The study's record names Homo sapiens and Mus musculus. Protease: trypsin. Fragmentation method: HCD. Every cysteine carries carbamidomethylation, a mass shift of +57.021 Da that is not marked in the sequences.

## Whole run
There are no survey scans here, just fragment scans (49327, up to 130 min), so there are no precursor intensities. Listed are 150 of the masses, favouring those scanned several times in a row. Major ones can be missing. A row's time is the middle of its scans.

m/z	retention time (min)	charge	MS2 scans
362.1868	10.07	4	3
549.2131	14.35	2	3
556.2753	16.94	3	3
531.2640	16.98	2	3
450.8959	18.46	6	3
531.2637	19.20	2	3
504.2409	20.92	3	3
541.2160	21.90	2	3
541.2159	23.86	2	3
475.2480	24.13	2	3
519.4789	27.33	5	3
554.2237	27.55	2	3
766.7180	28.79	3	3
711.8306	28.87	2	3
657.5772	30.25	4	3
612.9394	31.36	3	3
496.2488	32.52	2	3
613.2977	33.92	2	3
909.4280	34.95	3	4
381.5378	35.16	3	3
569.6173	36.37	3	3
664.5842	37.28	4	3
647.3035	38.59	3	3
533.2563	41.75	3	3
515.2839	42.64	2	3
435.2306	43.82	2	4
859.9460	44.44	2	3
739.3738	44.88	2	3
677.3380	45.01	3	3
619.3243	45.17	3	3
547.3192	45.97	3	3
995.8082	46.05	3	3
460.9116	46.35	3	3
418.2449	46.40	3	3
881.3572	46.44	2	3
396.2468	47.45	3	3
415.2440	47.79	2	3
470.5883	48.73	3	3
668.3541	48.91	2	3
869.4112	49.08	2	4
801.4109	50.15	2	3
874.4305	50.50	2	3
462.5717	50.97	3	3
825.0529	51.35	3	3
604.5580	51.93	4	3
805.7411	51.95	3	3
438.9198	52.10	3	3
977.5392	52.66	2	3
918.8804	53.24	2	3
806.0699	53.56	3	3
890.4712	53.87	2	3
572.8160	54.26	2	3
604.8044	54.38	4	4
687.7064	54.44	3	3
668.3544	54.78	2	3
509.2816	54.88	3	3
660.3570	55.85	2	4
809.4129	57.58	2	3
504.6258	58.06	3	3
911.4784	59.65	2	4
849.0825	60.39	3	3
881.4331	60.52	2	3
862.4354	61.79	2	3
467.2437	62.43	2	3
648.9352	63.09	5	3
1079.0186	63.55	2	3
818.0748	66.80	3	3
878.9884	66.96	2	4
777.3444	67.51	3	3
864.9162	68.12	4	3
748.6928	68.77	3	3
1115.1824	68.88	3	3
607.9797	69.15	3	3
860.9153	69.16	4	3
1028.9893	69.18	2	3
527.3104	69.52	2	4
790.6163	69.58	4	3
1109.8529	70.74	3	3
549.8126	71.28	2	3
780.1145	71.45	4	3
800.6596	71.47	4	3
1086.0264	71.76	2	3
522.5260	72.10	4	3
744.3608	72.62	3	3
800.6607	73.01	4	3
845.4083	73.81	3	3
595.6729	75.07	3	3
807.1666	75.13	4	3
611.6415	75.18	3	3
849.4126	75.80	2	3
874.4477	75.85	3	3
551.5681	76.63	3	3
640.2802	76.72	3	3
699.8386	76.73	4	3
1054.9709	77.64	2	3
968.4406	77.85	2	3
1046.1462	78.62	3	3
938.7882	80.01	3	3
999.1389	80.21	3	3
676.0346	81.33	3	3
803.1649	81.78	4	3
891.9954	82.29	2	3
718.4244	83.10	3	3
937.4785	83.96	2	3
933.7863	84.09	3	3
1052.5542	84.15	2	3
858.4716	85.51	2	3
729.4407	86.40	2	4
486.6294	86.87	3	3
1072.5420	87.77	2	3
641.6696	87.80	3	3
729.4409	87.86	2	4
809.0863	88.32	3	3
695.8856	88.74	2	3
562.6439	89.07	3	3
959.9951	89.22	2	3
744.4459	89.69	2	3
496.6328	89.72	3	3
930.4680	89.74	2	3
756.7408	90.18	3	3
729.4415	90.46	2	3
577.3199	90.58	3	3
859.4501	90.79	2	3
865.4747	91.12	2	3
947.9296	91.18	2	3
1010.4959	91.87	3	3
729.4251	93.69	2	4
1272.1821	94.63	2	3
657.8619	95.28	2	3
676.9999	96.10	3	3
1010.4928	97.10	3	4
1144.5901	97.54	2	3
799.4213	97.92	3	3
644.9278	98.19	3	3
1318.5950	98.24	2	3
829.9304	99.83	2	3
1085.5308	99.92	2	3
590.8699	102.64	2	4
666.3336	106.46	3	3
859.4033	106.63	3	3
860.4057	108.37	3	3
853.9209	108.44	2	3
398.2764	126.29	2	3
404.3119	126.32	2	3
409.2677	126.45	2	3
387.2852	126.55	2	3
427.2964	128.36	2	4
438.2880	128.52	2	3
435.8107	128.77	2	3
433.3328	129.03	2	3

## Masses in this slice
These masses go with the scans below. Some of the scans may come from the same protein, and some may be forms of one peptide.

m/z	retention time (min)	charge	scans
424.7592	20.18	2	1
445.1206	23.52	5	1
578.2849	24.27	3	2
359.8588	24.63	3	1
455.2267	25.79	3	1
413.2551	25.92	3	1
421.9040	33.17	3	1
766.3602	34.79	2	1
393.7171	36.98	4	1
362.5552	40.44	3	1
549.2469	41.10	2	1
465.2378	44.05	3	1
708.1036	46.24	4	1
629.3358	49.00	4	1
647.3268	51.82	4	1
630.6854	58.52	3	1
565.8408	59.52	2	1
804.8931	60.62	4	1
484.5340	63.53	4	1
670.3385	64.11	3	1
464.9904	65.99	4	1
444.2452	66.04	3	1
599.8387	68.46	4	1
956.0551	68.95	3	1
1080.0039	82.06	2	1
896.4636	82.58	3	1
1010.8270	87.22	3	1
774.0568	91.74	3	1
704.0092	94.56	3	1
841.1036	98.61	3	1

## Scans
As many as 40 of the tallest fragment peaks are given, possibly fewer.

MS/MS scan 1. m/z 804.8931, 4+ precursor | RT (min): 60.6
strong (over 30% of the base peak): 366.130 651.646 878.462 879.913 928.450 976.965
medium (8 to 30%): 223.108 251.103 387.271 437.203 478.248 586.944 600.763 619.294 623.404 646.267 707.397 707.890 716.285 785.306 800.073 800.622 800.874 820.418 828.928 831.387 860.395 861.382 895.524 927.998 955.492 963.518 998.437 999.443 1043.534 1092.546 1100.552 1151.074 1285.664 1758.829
Possible identities:
1) CPTDELSLTNCAVVNEKDFQSGQHVIVR (very likely)
From: Vesicle-fusing ATPase (NSF, P46459)
Fragment annotation: 387.271 y3, 623.404 y5, 707.397 y12^2, 716.285 b6, 785.306 b7-H2O, 820.418 y14-NH3^2, 828.928 y14^2, 878.462 y15^2, 895.524 y8, 927.998 y16^2, 963.518 y17^2, 999.443 b9-H2O, 1043.534 y18^2, 1100.552 y19^2, 1151.074 y20^2, 1285.664 y11

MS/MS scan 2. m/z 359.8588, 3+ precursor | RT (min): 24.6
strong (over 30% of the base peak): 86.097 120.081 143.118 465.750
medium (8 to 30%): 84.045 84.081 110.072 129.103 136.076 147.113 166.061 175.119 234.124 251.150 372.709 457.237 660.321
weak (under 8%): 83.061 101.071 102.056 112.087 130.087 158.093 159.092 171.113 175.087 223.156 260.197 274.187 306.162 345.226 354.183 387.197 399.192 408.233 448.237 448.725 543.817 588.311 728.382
Possible identities:
1) FWRENAVR (very likely)
From: V-type proton ATPase subunit H (ATP6V1H, Q9UI12)
Fragment annotation: 84.045 Imm-E-H2O, 102.056 Imm-E, 112.087 Imm-R-NH3, 120.081 Imm-F, 143.118 int AV-CO, 158.093 y1-NH3, 159.092 Imm-W, 171.113 int AV, 175.119 y1, 274.187 y2, 306.162 a2, 345.226 y3, 354.183 prec-NH3^3, 372.709 y6^2, 457.237 y7-NH3^2, 465.750 y7^2, 588.311 y5

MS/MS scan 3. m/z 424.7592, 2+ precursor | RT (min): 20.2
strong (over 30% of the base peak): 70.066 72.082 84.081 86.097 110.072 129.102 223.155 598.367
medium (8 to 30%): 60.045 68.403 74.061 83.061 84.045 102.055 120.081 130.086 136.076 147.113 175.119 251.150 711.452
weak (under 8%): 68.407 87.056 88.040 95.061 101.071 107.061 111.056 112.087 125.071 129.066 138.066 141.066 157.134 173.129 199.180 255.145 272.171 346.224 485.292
Possible identities:
1) HLLVNPR (near certain)
From: Actin-related protein 10 (ACTR10, Q9NZ32)
Fragment annotation: 70.066 Imm-P, 72.082 Imm-V, 86.097 Imm-L/I, 87.056 Imm-N, 110.072 Imm-H, 112.087 Imm-R-NH3, 175.119 y1, 223.155 a2, 251.150 b2, 255.145 y2-NH3, 272.171 y2, 346.224 b3-H2O, 598.367 y5, 711.452 y6

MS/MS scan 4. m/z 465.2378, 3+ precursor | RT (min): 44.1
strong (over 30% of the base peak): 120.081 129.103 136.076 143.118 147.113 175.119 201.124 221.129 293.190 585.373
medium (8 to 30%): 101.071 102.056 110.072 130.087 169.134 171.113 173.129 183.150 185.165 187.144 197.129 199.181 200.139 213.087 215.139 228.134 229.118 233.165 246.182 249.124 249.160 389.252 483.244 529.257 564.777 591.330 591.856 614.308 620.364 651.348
Possible identities:
1) TFINLM[+15.9949]THICK (toss-up)
From: V-type proton ATPase subunit H (ATP6V1H, Q9UI12), if the peptide is right
Fragment annotation: 110.072 Imm-H, 120.081 Imm-F, 129.103 y1-H2O, 130.087 y1-NH3, 147.113 y1, 221.129 a2, 249.124 b2, 564.777 y9-NH3^2

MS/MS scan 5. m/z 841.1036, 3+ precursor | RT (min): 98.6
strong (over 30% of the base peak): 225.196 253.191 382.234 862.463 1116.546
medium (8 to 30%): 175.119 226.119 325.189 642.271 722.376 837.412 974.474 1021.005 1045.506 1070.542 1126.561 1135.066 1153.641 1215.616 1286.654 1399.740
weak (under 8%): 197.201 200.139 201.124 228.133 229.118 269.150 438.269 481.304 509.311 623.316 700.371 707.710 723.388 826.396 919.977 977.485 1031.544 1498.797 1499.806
Possible identities:
1) [+26.0157]-LLEVSDDPQVLAVAAHDVGEYVR (very likely)
From: V-type proton ATPase subunit H (ATP6V1H, Q9UI12)
Fragment annotation: 175.119 y1, 200.139 int QV-CO, 201.124 int EV-CO, 225.196 a2, 226.119 int PQ, 228.133 int QV, 229.118 int EV, 253.191 b2, 325.189 int PQV, 382.234 b3, 438.269 int PQVL, 481.304 b4, 509.311 int PQVLA, 623.316 y5, 700.371 y13^2, 722.376 y6, 837.412 y7, 862.463 y16^2, 919.977 y17^2, 974.474 y8, 977.485 y18^2, 1021.005 y19^2, 1045.506 y9, 1070.542 y20^2, 1116.546 y10, 1126.561 y21-NH3^2, 1135.066 y21^2, 1215.616 y11, 1286.654 y12, 1399.740 y13, 1498.797 y14, 1499.806 y14 13C

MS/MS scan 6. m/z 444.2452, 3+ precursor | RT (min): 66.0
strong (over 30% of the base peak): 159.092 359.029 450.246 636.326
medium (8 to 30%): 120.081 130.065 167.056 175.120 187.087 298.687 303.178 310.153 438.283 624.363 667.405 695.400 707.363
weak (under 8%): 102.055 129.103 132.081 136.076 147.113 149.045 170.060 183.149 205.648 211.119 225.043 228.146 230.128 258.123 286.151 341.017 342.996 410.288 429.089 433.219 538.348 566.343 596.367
Possible identities:
1) ARPLWAWFQR (near certain)
From: Reticulon-4 receptor-like 2 (RTN4RL2, Q86UN3)
Fragment annotation: 120.081 Imm-F, 159.092 Imm-W, 175.120 y1, 211.119 b2-NH3, 228.146 b2, 230.128 int WA-CO, 258.123 int WA, 286.151 y2-NH3, 303.178 y2, 310.153 y4-NH3^2, 410.288 a4, 433.219 y3-NH3, 438.283 b4, 450.246 y3, 596.367 a5, 624.363 b5, 636.326 y4, 667.405 a6, 695.400 b6, 707.363 y5

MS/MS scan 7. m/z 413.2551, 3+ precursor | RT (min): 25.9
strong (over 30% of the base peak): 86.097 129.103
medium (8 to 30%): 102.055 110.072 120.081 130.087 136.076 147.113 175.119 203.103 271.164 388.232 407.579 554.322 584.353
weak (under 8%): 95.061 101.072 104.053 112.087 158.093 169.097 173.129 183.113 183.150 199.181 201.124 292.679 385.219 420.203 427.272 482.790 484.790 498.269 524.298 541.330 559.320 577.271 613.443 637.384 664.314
Possible identities:
1) IRDRLPVNVR (near certain)
From: Alanyl-tRNA editing protein Aarsd1 (AARSD1, Q9BTE6)
Fragment annotation: 86.097 Imm-L/I, 112.087 Imm-R-NH3, 158.093 y1-NH3, 175.119 y1, 271.164 b4^2, 292.679 y5^2, 385.219 b3, 388.232 y3, 407.579 prec-NH3^3, 427.272 y7^2, 482.790 b8^2, 484.790 y8^2, 524.298 b4-NH3, 541.330 b4, 554.322 y9-NH3^2, 584.353 y5, 637.384 b5-NH3

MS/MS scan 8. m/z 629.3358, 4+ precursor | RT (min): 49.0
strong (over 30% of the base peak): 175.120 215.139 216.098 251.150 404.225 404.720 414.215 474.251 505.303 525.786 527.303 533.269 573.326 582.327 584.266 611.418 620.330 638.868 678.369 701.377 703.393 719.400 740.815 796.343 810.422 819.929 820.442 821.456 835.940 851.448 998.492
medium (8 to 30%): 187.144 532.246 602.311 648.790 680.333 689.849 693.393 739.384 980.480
Possible identities:
1) ALHKELETQLLEQCTVDTSVAK via the M+1 peak (very likely)
From: Actin-related protein 10 (ACTR10, Q9NZ32)
Fragment annotation: 505.303 y5, 525.786 b9^2, 573.326 b10-H2O^2, 582.327 b10^2, 602.311 y6-H2O, 620.330 y6, 638.868 b11^2, 701.377 y7-H2O, 703.393 b12^2, 719.400 y7, 820.442 y8, 821.456 b7, 980.480 y9

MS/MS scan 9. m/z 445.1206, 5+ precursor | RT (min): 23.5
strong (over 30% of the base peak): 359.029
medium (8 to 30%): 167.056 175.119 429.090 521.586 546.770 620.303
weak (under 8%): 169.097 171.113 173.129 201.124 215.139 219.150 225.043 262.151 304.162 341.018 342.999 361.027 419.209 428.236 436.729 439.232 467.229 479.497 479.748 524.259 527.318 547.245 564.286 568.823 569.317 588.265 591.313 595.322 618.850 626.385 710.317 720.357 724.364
Possible identities: unassigned

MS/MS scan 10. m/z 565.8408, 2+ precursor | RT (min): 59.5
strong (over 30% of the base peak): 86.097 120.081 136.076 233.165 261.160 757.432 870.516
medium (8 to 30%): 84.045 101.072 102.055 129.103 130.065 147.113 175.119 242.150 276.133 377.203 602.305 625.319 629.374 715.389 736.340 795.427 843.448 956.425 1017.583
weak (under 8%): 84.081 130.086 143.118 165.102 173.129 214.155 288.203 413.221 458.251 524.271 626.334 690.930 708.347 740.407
Possible identities:
1) LFLQNNLIR (near certain)
From: Reticulon-4 receptor-like 2 (RTN4RL2, Q86UN3)
Fragment annotation: 84.045 Imm-Q-NH3, 86.097 Imm-L/I, 101.072 Imm-Q, 120.081 Imm-F, 175.119 y1, 214.155 int LQ-CO, 233.165 a2, 242.150 int LQ, 261.160 b2, 288.203 y2, 629.374 y5, 740.407 y6-NH3, 757.432 y6, 870.516 y7, 1017.583 y8
Likely interfering peptide: AAFQLGSPWR (2+), giving 458.251 y3, 602.305 y5, 715.389 y6, 843.448 y7

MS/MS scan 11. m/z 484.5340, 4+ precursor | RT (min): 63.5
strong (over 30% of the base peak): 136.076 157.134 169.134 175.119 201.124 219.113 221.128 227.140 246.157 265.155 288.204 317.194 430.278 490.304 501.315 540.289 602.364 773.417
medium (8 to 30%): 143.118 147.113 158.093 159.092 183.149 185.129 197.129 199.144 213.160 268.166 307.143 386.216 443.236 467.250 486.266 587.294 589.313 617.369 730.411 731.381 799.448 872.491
Possible identities:
1) TFKIPDKQYVLTALAAR (near certain)
From: Spermatogenesis-defective protein 39 homolog (VIPAS39, Q9H9C1)
Fragment annotation: 136.076 Imm-Y, 157.134 int AL-CO, 158.093 y1-NH3, 175.119 y1, 185.129 int AL, 213.160 int VL, 221.128 a2, 246.157 y2, 317.194 y3, 430.278 y4, 490.304 b4, 501.315 y5, 602.364 y6, 617.369 y11^2, 872.491 b16-NH3^2

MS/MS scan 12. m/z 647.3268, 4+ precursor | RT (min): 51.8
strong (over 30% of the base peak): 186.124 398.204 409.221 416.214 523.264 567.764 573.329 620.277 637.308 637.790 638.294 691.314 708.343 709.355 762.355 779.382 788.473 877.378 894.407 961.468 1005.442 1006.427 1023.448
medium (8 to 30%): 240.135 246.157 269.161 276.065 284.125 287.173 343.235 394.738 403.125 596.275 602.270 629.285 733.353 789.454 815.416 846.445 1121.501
Possible identities:
1) EKIEGCHICTSVTPGEPQVFLGK (toss-up)
From: Kinesin-like protein KIF21A (KIF21A, Q7Z4S6), if the peptide is right
Fragment annotation: 186.124 y2-H2O, 240.135 b2-H2O, 343.235 a3, 394.738 y7^2, 708.343 b19^3, 788.473 y7

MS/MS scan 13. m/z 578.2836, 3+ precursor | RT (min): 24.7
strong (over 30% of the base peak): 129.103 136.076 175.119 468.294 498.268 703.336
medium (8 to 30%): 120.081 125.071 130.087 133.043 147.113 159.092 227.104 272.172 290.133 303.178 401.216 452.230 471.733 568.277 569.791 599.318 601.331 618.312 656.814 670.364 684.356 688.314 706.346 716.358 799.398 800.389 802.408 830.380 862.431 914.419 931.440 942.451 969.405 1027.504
Possible identities:
1) ARVSSSDVTCATPPER (near certain)
From: Reticulon-4 receptor-like 2 (RTN4RL2, Q86UN3)
Fragment annotation: 133.043 Imm-C(cam), 175.119 y1, 401.216 y3, 452.230 b9^2, 498.268 y4, 599.318 y5, 670.364 y6, 703.336 b7, 706.346 b14-H2O^2, 802.408 b8, 830.380 y7, 914.419 y8-NH3, 931.440 y8

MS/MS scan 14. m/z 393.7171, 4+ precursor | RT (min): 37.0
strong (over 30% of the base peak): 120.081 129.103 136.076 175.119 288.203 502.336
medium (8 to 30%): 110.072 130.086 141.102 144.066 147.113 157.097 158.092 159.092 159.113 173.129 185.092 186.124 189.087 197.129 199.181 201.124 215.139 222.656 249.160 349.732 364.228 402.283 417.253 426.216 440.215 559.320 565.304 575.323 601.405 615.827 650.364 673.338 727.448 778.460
Possible identities:
1) LLDTSTYKEAFRK (near certain)
From: Phosphomevalonate kinase (PMVK, Q15126)
Fragment annotation: 120.081 Imm-F, 129.103 y1-H2O, 130.086 y1-NH3, 136.076 Imm-Y, 147.113 y1, 199.181 a2, 565.304 y9^2, 615.827 y10^2, 650.364 y5, 673.338 y11^2, 778.460 y6

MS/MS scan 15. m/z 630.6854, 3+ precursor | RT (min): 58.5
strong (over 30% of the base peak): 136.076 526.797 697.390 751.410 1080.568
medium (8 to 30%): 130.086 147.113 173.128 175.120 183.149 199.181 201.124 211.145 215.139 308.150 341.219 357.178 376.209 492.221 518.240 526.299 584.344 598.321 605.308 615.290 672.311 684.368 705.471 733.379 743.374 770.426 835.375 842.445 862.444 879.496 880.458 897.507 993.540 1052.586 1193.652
Possible identities:
1) [+42.0106]-AKVEQVLSLEPQHELK (near certain)
From: Vesicle-associated membrane protein-associated protein B/C (VAPB, O95292)
Fragment annotation: 130.086 y1-NH3, 147.113 y1, 173.128 int LS-CO, 201.124 int LS, 341.219 b3, 357.178 int VEQ, 376.209 y6^2, 492.221 int EPQH, 526.299 y4, 598.321 b5, 605.308 int PQHEL, 697.390 b6, 751.410 y6, 862.444 y7-H2O, 879.496 b8-H2O, 880.458 y7, 897.507 b8, 993.540 y8, 1080.568 y9, 1193.652 y10

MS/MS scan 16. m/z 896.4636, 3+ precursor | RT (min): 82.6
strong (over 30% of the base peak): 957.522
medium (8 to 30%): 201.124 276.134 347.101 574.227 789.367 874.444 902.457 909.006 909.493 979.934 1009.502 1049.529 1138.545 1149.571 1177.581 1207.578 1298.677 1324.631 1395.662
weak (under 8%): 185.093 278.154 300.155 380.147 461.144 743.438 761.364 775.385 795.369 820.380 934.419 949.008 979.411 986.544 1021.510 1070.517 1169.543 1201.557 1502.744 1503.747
Possible identities:
1) TVCGENLPPLTYDQLKDLNLLDR (toss-up)
From: Lanosterol 14-alpha demethylase (CYP51A1, Q16850), if the peptide is right
Fragment annotation: 201.124 b2, 347.101 int CGE, 380.147 int TYD, 461.144 int CGEN, 743.438 y6, 909.006 y15^2, 949.008 y16-NH3^2, 957.522 y16^2, 986.544 y8

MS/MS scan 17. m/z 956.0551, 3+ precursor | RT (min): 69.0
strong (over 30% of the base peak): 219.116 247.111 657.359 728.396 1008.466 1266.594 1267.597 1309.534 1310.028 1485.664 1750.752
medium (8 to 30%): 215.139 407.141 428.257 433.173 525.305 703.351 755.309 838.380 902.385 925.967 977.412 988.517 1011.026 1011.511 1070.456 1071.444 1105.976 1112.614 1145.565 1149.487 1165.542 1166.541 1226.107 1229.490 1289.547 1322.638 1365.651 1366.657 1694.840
Possible identities:
1) M[+15.9949]VCCSAWSEDHPVCNLFTCGFDR via the M+2 peak (very likely)
From: WD repeat-containing protein 37 (WDR37, Q9Y2I8)
Fragment annotation: 219.116 a2, 247.111 b2, 407.141 b3, 755.309 y6, 902.385 y7, 977.412 y16^2, 1070.456 y17^2, 1105.976 y18^2, 1149.487 y19^2, 1229.490 y20^2, 1289.547 y10, 1309.534 y21^2, 1310.028 y21^2 13C, 1485.664 y12

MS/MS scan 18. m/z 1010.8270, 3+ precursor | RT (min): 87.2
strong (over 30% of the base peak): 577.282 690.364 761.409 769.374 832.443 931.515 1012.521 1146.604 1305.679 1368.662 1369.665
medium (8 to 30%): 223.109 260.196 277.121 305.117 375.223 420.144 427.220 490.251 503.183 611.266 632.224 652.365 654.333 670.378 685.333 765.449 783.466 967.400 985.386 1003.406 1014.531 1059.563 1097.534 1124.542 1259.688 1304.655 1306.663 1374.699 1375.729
Possible identities: not identified

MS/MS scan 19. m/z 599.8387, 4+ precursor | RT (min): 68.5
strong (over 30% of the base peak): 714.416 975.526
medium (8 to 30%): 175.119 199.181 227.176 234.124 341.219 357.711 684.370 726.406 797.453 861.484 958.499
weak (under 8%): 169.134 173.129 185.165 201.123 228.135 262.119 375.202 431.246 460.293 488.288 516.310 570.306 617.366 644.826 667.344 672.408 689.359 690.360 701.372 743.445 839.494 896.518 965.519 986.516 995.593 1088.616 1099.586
Possible identities:
1) KQLAENLVVIGGTSM[+15.9949]LPGFLHR (very likely)
From: Actin-related protein 10 (ACTR10, Q9NZ32)
Fragment annotation: 175.119 y1, 644.826 y12^2, 667.344 b6-NH3, 684.370 b6, 701.372 y13^2, 726.406 y6, 797.453 b7, 839.494 y7, 896.518 b8, 986.516 y8, 995.593 b9

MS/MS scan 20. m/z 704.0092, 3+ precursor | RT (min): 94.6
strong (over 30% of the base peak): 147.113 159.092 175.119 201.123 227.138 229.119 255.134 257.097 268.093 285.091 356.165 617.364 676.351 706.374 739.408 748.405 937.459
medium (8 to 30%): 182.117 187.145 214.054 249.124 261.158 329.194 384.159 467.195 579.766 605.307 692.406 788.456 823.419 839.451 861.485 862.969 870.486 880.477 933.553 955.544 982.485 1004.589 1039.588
Possible identities:
1) FAWVEADGVNCIMGVLSNK (very likely)
From: V-type proton ATPase subunit H (ATP6V1H, Q9UI12)
Fragment annotation: 147.113 y1, 159.092 Imm-W, 261.158 y2, 617.364 y6, 748.405 y7, 861.485 y8, 937.459 y17-H2O^2

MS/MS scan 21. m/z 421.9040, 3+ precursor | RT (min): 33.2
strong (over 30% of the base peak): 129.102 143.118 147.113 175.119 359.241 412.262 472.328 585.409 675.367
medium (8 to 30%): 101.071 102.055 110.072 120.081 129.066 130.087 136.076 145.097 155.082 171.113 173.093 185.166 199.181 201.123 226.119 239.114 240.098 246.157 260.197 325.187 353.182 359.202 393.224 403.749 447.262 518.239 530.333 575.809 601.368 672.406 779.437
Possible identities:
1) LNEKNYELLK (very likely)
From: V-type proton ATPase subunit H (ATP6V1H, Q9UI12)
Fragment annotation: 102.055 Imm-E, 129.102 y1-H2O, 130.087 y1-NH3, 136.076 Imm-Y, 147.113 y1, 260.197 y2, 575.809 y9^2, 779.437 y6

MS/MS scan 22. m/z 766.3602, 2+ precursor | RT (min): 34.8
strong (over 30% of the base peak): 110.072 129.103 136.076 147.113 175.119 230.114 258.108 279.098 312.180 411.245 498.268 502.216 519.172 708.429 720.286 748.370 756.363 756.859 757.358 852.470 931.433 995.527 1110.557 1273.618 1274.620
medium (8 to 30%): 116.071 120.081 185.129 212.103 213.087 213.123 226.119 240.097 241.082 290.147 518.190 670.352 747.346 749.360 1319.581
Possible identities:
1) [+26.0157]-VSSSDVTCATPPER (toss-up)
From: Reticulon-4 receptor-like 2 (RTN4RL2, Q86UN3), if the peptide is right
Fragment annotation: 175.119 y1, 185.129 a2, 213.123 b2, 498.268 y4, 502.216 b5, 670.352 y6, 757.358 prec-H2O^2, 931.433 y8, 1319.581 y12

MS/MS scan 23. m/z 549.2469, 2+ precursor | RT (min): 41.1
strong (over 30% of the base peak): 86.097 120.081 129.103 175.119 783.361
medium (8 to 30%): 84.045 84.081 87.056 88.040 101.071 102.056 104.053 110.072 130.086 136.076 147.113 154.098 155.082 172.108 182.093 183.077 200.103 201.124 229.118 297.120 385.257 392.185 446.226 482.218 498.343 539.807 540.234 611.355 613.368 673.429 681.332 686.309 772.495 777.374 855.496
Possible identities:
1) QADPGFFCR (near certain)
From: Phosphomevalonate kinase (PMVK, Q15126)
Fragment annotation: 84.045 Imm-Q-NH3, 88.040 Imm-D, 101.071 a1, 120.081 Imm-F, 172.108 a2, 175.119 y1, 182.093 b2-H2O, 183.077 b2-NH3, 200.103 b2, 297.120 b3-H2O, 392.185 y6^2, 482.218 y3, 686.309 y5, 783.361 y6

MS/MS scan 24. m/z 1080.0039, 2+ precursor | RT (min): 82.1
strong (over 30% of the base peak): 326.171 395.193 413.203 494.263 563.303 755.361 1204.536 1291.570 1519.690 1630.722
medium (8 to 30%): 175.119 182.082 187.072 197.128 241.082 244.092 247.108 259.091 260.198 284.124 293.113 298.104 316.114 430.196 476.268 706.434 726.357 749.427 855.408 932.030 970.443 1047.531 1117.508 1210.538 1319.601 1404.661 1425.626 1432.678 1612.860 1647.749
Possible identities:
1) [+26.0157]-LGESVQDLSSFDEYSSELK (very likely)
From: V-type proton ATPase subunit H (ATP6V1H, Q9UI12)
Fragment annotation: 187.072 int GE, 197.128 b2, 244.092 int QD, 260.198 y2, 293.113 int EY, 326.171 b3, 395.193 b4-H2O, 413.203 b4, 430.196 int SVQD, 476.268 y4, 494.263 b5-H2O, 563.303 y5, 755.361 b7, 855.408 y7, 970.443 y8, 1117.508 y9, 1204.536 y10, 1291.570 y11, 1404.661 y12, 1519.690 y13, 1630.722 y14-NH3, 1647.749 y14

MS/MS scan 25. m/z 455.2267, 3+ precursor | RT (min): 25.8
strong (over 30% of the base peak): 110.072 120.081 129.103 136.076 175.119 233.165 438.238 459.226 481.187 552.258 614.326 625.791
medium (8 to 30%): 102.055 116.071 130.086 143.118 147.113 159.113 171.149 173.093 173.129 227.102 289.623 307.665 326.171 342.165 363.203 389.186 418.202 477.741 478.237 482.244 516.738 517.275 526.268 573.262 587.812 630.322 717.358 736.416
Possible identities:
1) LFADAEEEQRR (near certain)
From: Vesicle-fusing ATPase (NSF, P46459)
Fragment annotation: 102.055 Imm-E, 120.081 Imm-F, 175.119 y1, 233.165 a2, 459.226 y7^2, 516.738 y8^2, 552.258 y9^2, 625.791 y10^2, 717.358 y5
Likely interfering peptide: HMDPPPAPVQDR (3+), giving 418.202 y3, 481.187 b4, 517.275 y4, 614.326 y5

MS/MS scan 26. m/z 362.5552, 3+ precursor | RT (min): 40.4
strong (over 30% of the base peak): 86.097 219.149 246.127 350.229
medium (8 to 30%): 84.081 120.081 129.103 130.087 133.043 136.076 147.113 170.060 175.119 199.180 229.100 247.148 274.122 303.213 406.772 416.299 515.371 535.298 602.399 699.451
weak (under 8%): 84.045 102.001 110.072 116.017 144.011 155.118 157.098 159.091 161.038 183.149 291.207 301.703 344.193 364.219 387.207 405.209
Possible identities:
1) CIIPSVIKR (near certain)
From: Actin-related protein 10 (ACTR10, Q9NZ32)
Fragment annotation: 84.081 Imm-K-NH3, 86.097 Imm-L/I, 133.043 a1, 175.119 y1, 246.127 a2, 274.122 b2, 301.703 y5^2, 303.213 y2, 350.229 y6^2, 387.207 b3, 406.772 y7^2, 416.299 y3, 515.371 y4, 602.399 y5, 699.451 y6

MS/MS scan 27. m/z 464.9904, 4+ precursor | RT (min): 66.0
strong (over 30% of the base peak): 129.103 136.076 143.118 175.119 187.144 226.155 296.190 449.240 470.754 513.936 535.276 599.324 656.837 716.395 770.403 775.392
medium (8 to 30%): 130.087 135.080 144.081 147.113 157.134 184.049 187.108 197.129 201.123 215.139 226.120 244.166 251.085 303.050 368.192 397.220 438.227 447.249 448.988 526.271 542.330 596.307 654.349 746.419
Possible identities:
1) M[+15.9949]GIGGLDKEFSDIFRR (near certain)
From: Vesicle-fusing ATPase (NSF, P46459)
Fragment annotation: 175.119 y1, 296.190 y4^2, 368.192 b5-CH4SO, 397.220 y6^2, 438.227 y10^3, 448.988 prec-CH4SO^4, 449.240 prec-CH4SO^4 13C, 470.754 y7^2, 513.936 y13^3, 526.271 y8-H2O^2, 535.276 y8^2, 596.307 b7-CH4SO, 599.324 y9^2, 656.837 y10^2, 770.403 y13^2

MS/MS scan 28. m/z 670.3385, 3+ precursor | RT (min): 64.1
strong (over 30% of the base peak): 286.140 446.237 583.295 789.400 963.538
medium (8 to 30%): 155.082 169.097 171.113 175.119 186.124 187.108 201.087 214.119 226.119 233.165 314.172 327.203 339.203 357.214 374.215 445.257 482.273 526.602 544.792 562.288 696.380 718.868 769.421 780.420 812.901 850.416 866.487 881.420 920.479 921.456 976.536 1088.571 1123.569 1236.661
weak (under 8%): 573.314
Possible identities:
1) LGDVGMAELCPGLLHPSSR (near certain)
From: Ribonuclease inhibitor (RNH1, P13489)
Fragment annotation: 155.082 int PG, 171.113 b2, 175.119 y1, 201.087 int AE, 286.140 b3, 314.172 int AEL, 446.237 y4, 482.273 y9^2, 562.288 y10^2, 583.295 y5, 696.380 y6, 718.868 y13^2, 812.901 y15^2, 866.487 y8, 963.538 y9, 1123.569 y10, 1236.661 y11
Likely interfering peptide: ELEEQFALEAGGYQAGAAR (3+), giving 374.215 y4, 573.314 y6, 850.416 y9, 921.456 y10

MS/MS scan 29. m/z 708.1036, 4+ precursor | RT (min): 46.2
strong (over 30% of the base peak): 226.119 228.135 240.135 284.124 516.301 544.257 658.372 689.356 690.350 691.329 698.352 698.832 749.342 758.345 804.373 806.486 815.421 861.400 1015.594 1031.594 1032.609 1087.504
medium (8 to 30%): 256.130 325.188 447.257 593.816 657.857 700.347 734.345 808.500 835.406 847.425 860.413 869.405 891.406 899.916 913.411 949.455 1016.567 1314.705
Possible identities:
1) EKIEGCHICTSVTPGEPQVFLGKDK (toss-up)
From: Kinesin-like protein KIF21A (KIF21A, Q7Z4S6), if the peptide is right
Fragment annotation: 240.135 b2-H2O, 256.130 int TPG, 284.124 int PGE, 325.188 int PQV, 447.257 y4, 516.301 y9^2, 657.857 y12^2, 698.832 b12-H2O^2, 749.342 b13-H2O^2, 758.345 b13^2, 806.486 y7, 891.406 b16-NH3^2, 899.916 b16^2, 949.455 b8-H2O, 1031.594 y9, 1314.705 y12

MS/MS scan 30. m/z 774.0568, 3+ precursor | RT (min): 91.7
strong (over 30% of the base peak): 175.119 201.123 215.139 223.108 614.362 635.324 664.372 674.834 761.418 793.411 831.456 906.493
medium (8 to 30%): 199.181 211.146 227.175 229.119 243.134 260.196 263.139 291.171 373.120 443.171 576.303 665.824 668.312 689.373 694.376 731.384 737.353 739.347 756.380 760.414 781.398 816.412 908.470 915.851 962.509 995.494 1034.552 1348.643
Possible identities:
1) LLCETLLEPGCQLESLW[+31.9898]VK (long shot)
From: Ribonuclease inhibitor (RNH1, P13489), if the peptide is right
Fragment annotation: 199.181 a2, 227.175 b2, 443.171 int PGCQ, 664.372 y5, 665.824 y11-H2O^2, 674.834 y11^2, 739.347 y12^2, 793.411 y6, 906.493 y7, 1034.552 y8, 1348.643 y11

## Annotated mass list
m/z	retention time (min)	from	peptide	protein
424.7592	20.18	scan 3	HLLVNPR	ACTR10
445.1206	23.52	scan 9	unknown	-
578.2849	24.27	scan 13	ARVSSSDVTCATPPER	RTN4RL2
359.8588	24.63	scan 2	FWRENAVR	ATP6V1H
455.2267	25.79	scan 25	LFADAEEEQRR	NSF
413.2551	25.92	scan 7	IRDRLPVNVR	AARSD1
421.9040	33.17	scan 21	LNEKNYELLK	ATP6V1H
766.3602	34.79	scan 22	[+26.0157]-VSSSDVTCATPPER (only a guess)	RTN4RL2, if the peptide is right
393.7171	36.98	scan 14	LLDTSTYKEAFRK	PMVK
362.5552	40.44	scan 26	CIIPSVIKR	ACTR10
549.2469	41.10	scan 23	QADPGFFCR	PMVK
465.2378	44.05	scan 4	TFINLM[+15.9949]THICK (uncertain)	ATP6V1H, if the peptide is right
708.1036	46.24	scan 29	EKIEGCHICTSVTPGEPQVFLGKDK (uncertain)	KIF21A, if the peptide is right
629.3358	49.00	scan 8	ALHKELETQLLEQCTVDTSVAK via the M+1 peak	ACTR10
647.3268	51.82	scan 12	EKIEGCHICTSVTPGEPQVFLGK (uncertain)	KIF21A, if the peptide is right
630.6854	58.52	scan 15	[+42.0106]-AKVEQVLSLEPQHELK	VAPB
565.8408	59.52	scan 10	LFLQNNLIR	RTN4RL2
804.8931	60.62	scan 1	CPTDELSLTNCAVVNEKDFQSGQHVIVR	NSF
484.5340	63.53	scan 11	TFKIPDKQYVLTALAAR	VIPAS39
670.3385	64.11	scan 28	LGDVGMAELCPGLLHPSSR	RNH1
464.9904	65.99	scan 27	M[+15.9949]GIGGLDKEFSDIFRR	NSF
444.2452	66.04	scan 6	ARPLWAWFQR	RTN4RL2
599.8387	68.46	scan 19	KQLAENLVVIGGTSM[+15.9949]LPGFLHR	ACTR10
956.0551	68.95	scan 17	M[+15.9949]VCCSAWSEDHPVCNLFTCGFDR via the M+2 peak	WDR37
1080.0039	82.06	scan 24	[+26.0157]-LGESVQDLSSFDEYSSELK	ATP6V1H
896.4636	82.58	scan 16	TVCGENLPPLTYDQLKDLNLLDR (uncertain)	CYP51A1, if the peptide is right
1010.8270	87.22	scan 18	unknown	-
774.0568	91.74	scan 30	LLCETLLEPGCQLESLW[+31.9898]VK (only a guess)	RNH1, if the peptide is right
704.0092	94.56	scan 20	FAWVEADGVNCIMGVLSNK	ATP6V1H
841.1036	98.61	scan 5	[+26.0157]-LLEVSDDPQVLAVAAHDVGEYVR	ATP6V1H

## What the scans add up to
- Scans 1, 25 and 27: 3 peptides of Vesicle-fusing ATPase (NSF, P46459). These scans cover residues 11-38, 218-233 and 305-315 of its 744 residues.
- Scans 2, 5, 20, 21 and 24: 5 peptides of V-type proton ATPase subunit H (ATP6V1H, Q9UI12). These scans cover residues 216-234, 342-360, 375-392 and 397-419 of its 483 residues. Scan 4 may belong here too.
- Scans 3, 8, 19 and 26: 4 peptides of Actin-related protein 10 (ACTR10, Q9NZ32). These scans cover residues 37-45, 79-85, 170-191 and 297-318 of its 417 residues.
- Scans 6, 10 and 13: 3 peptides of Reticulon-4 receptor-like 2 (RTN4RL2, Q86UN3). These scans cover residues 65-73 and 269-294 of its 420 residues. Scan 22 may belong here too.
- Scans 14 and 23: 2 peptides of Phosphomevalonate kinase (PMVK, Q15126). These scans cover residues 62-74 and 85-93 of its 192 residues.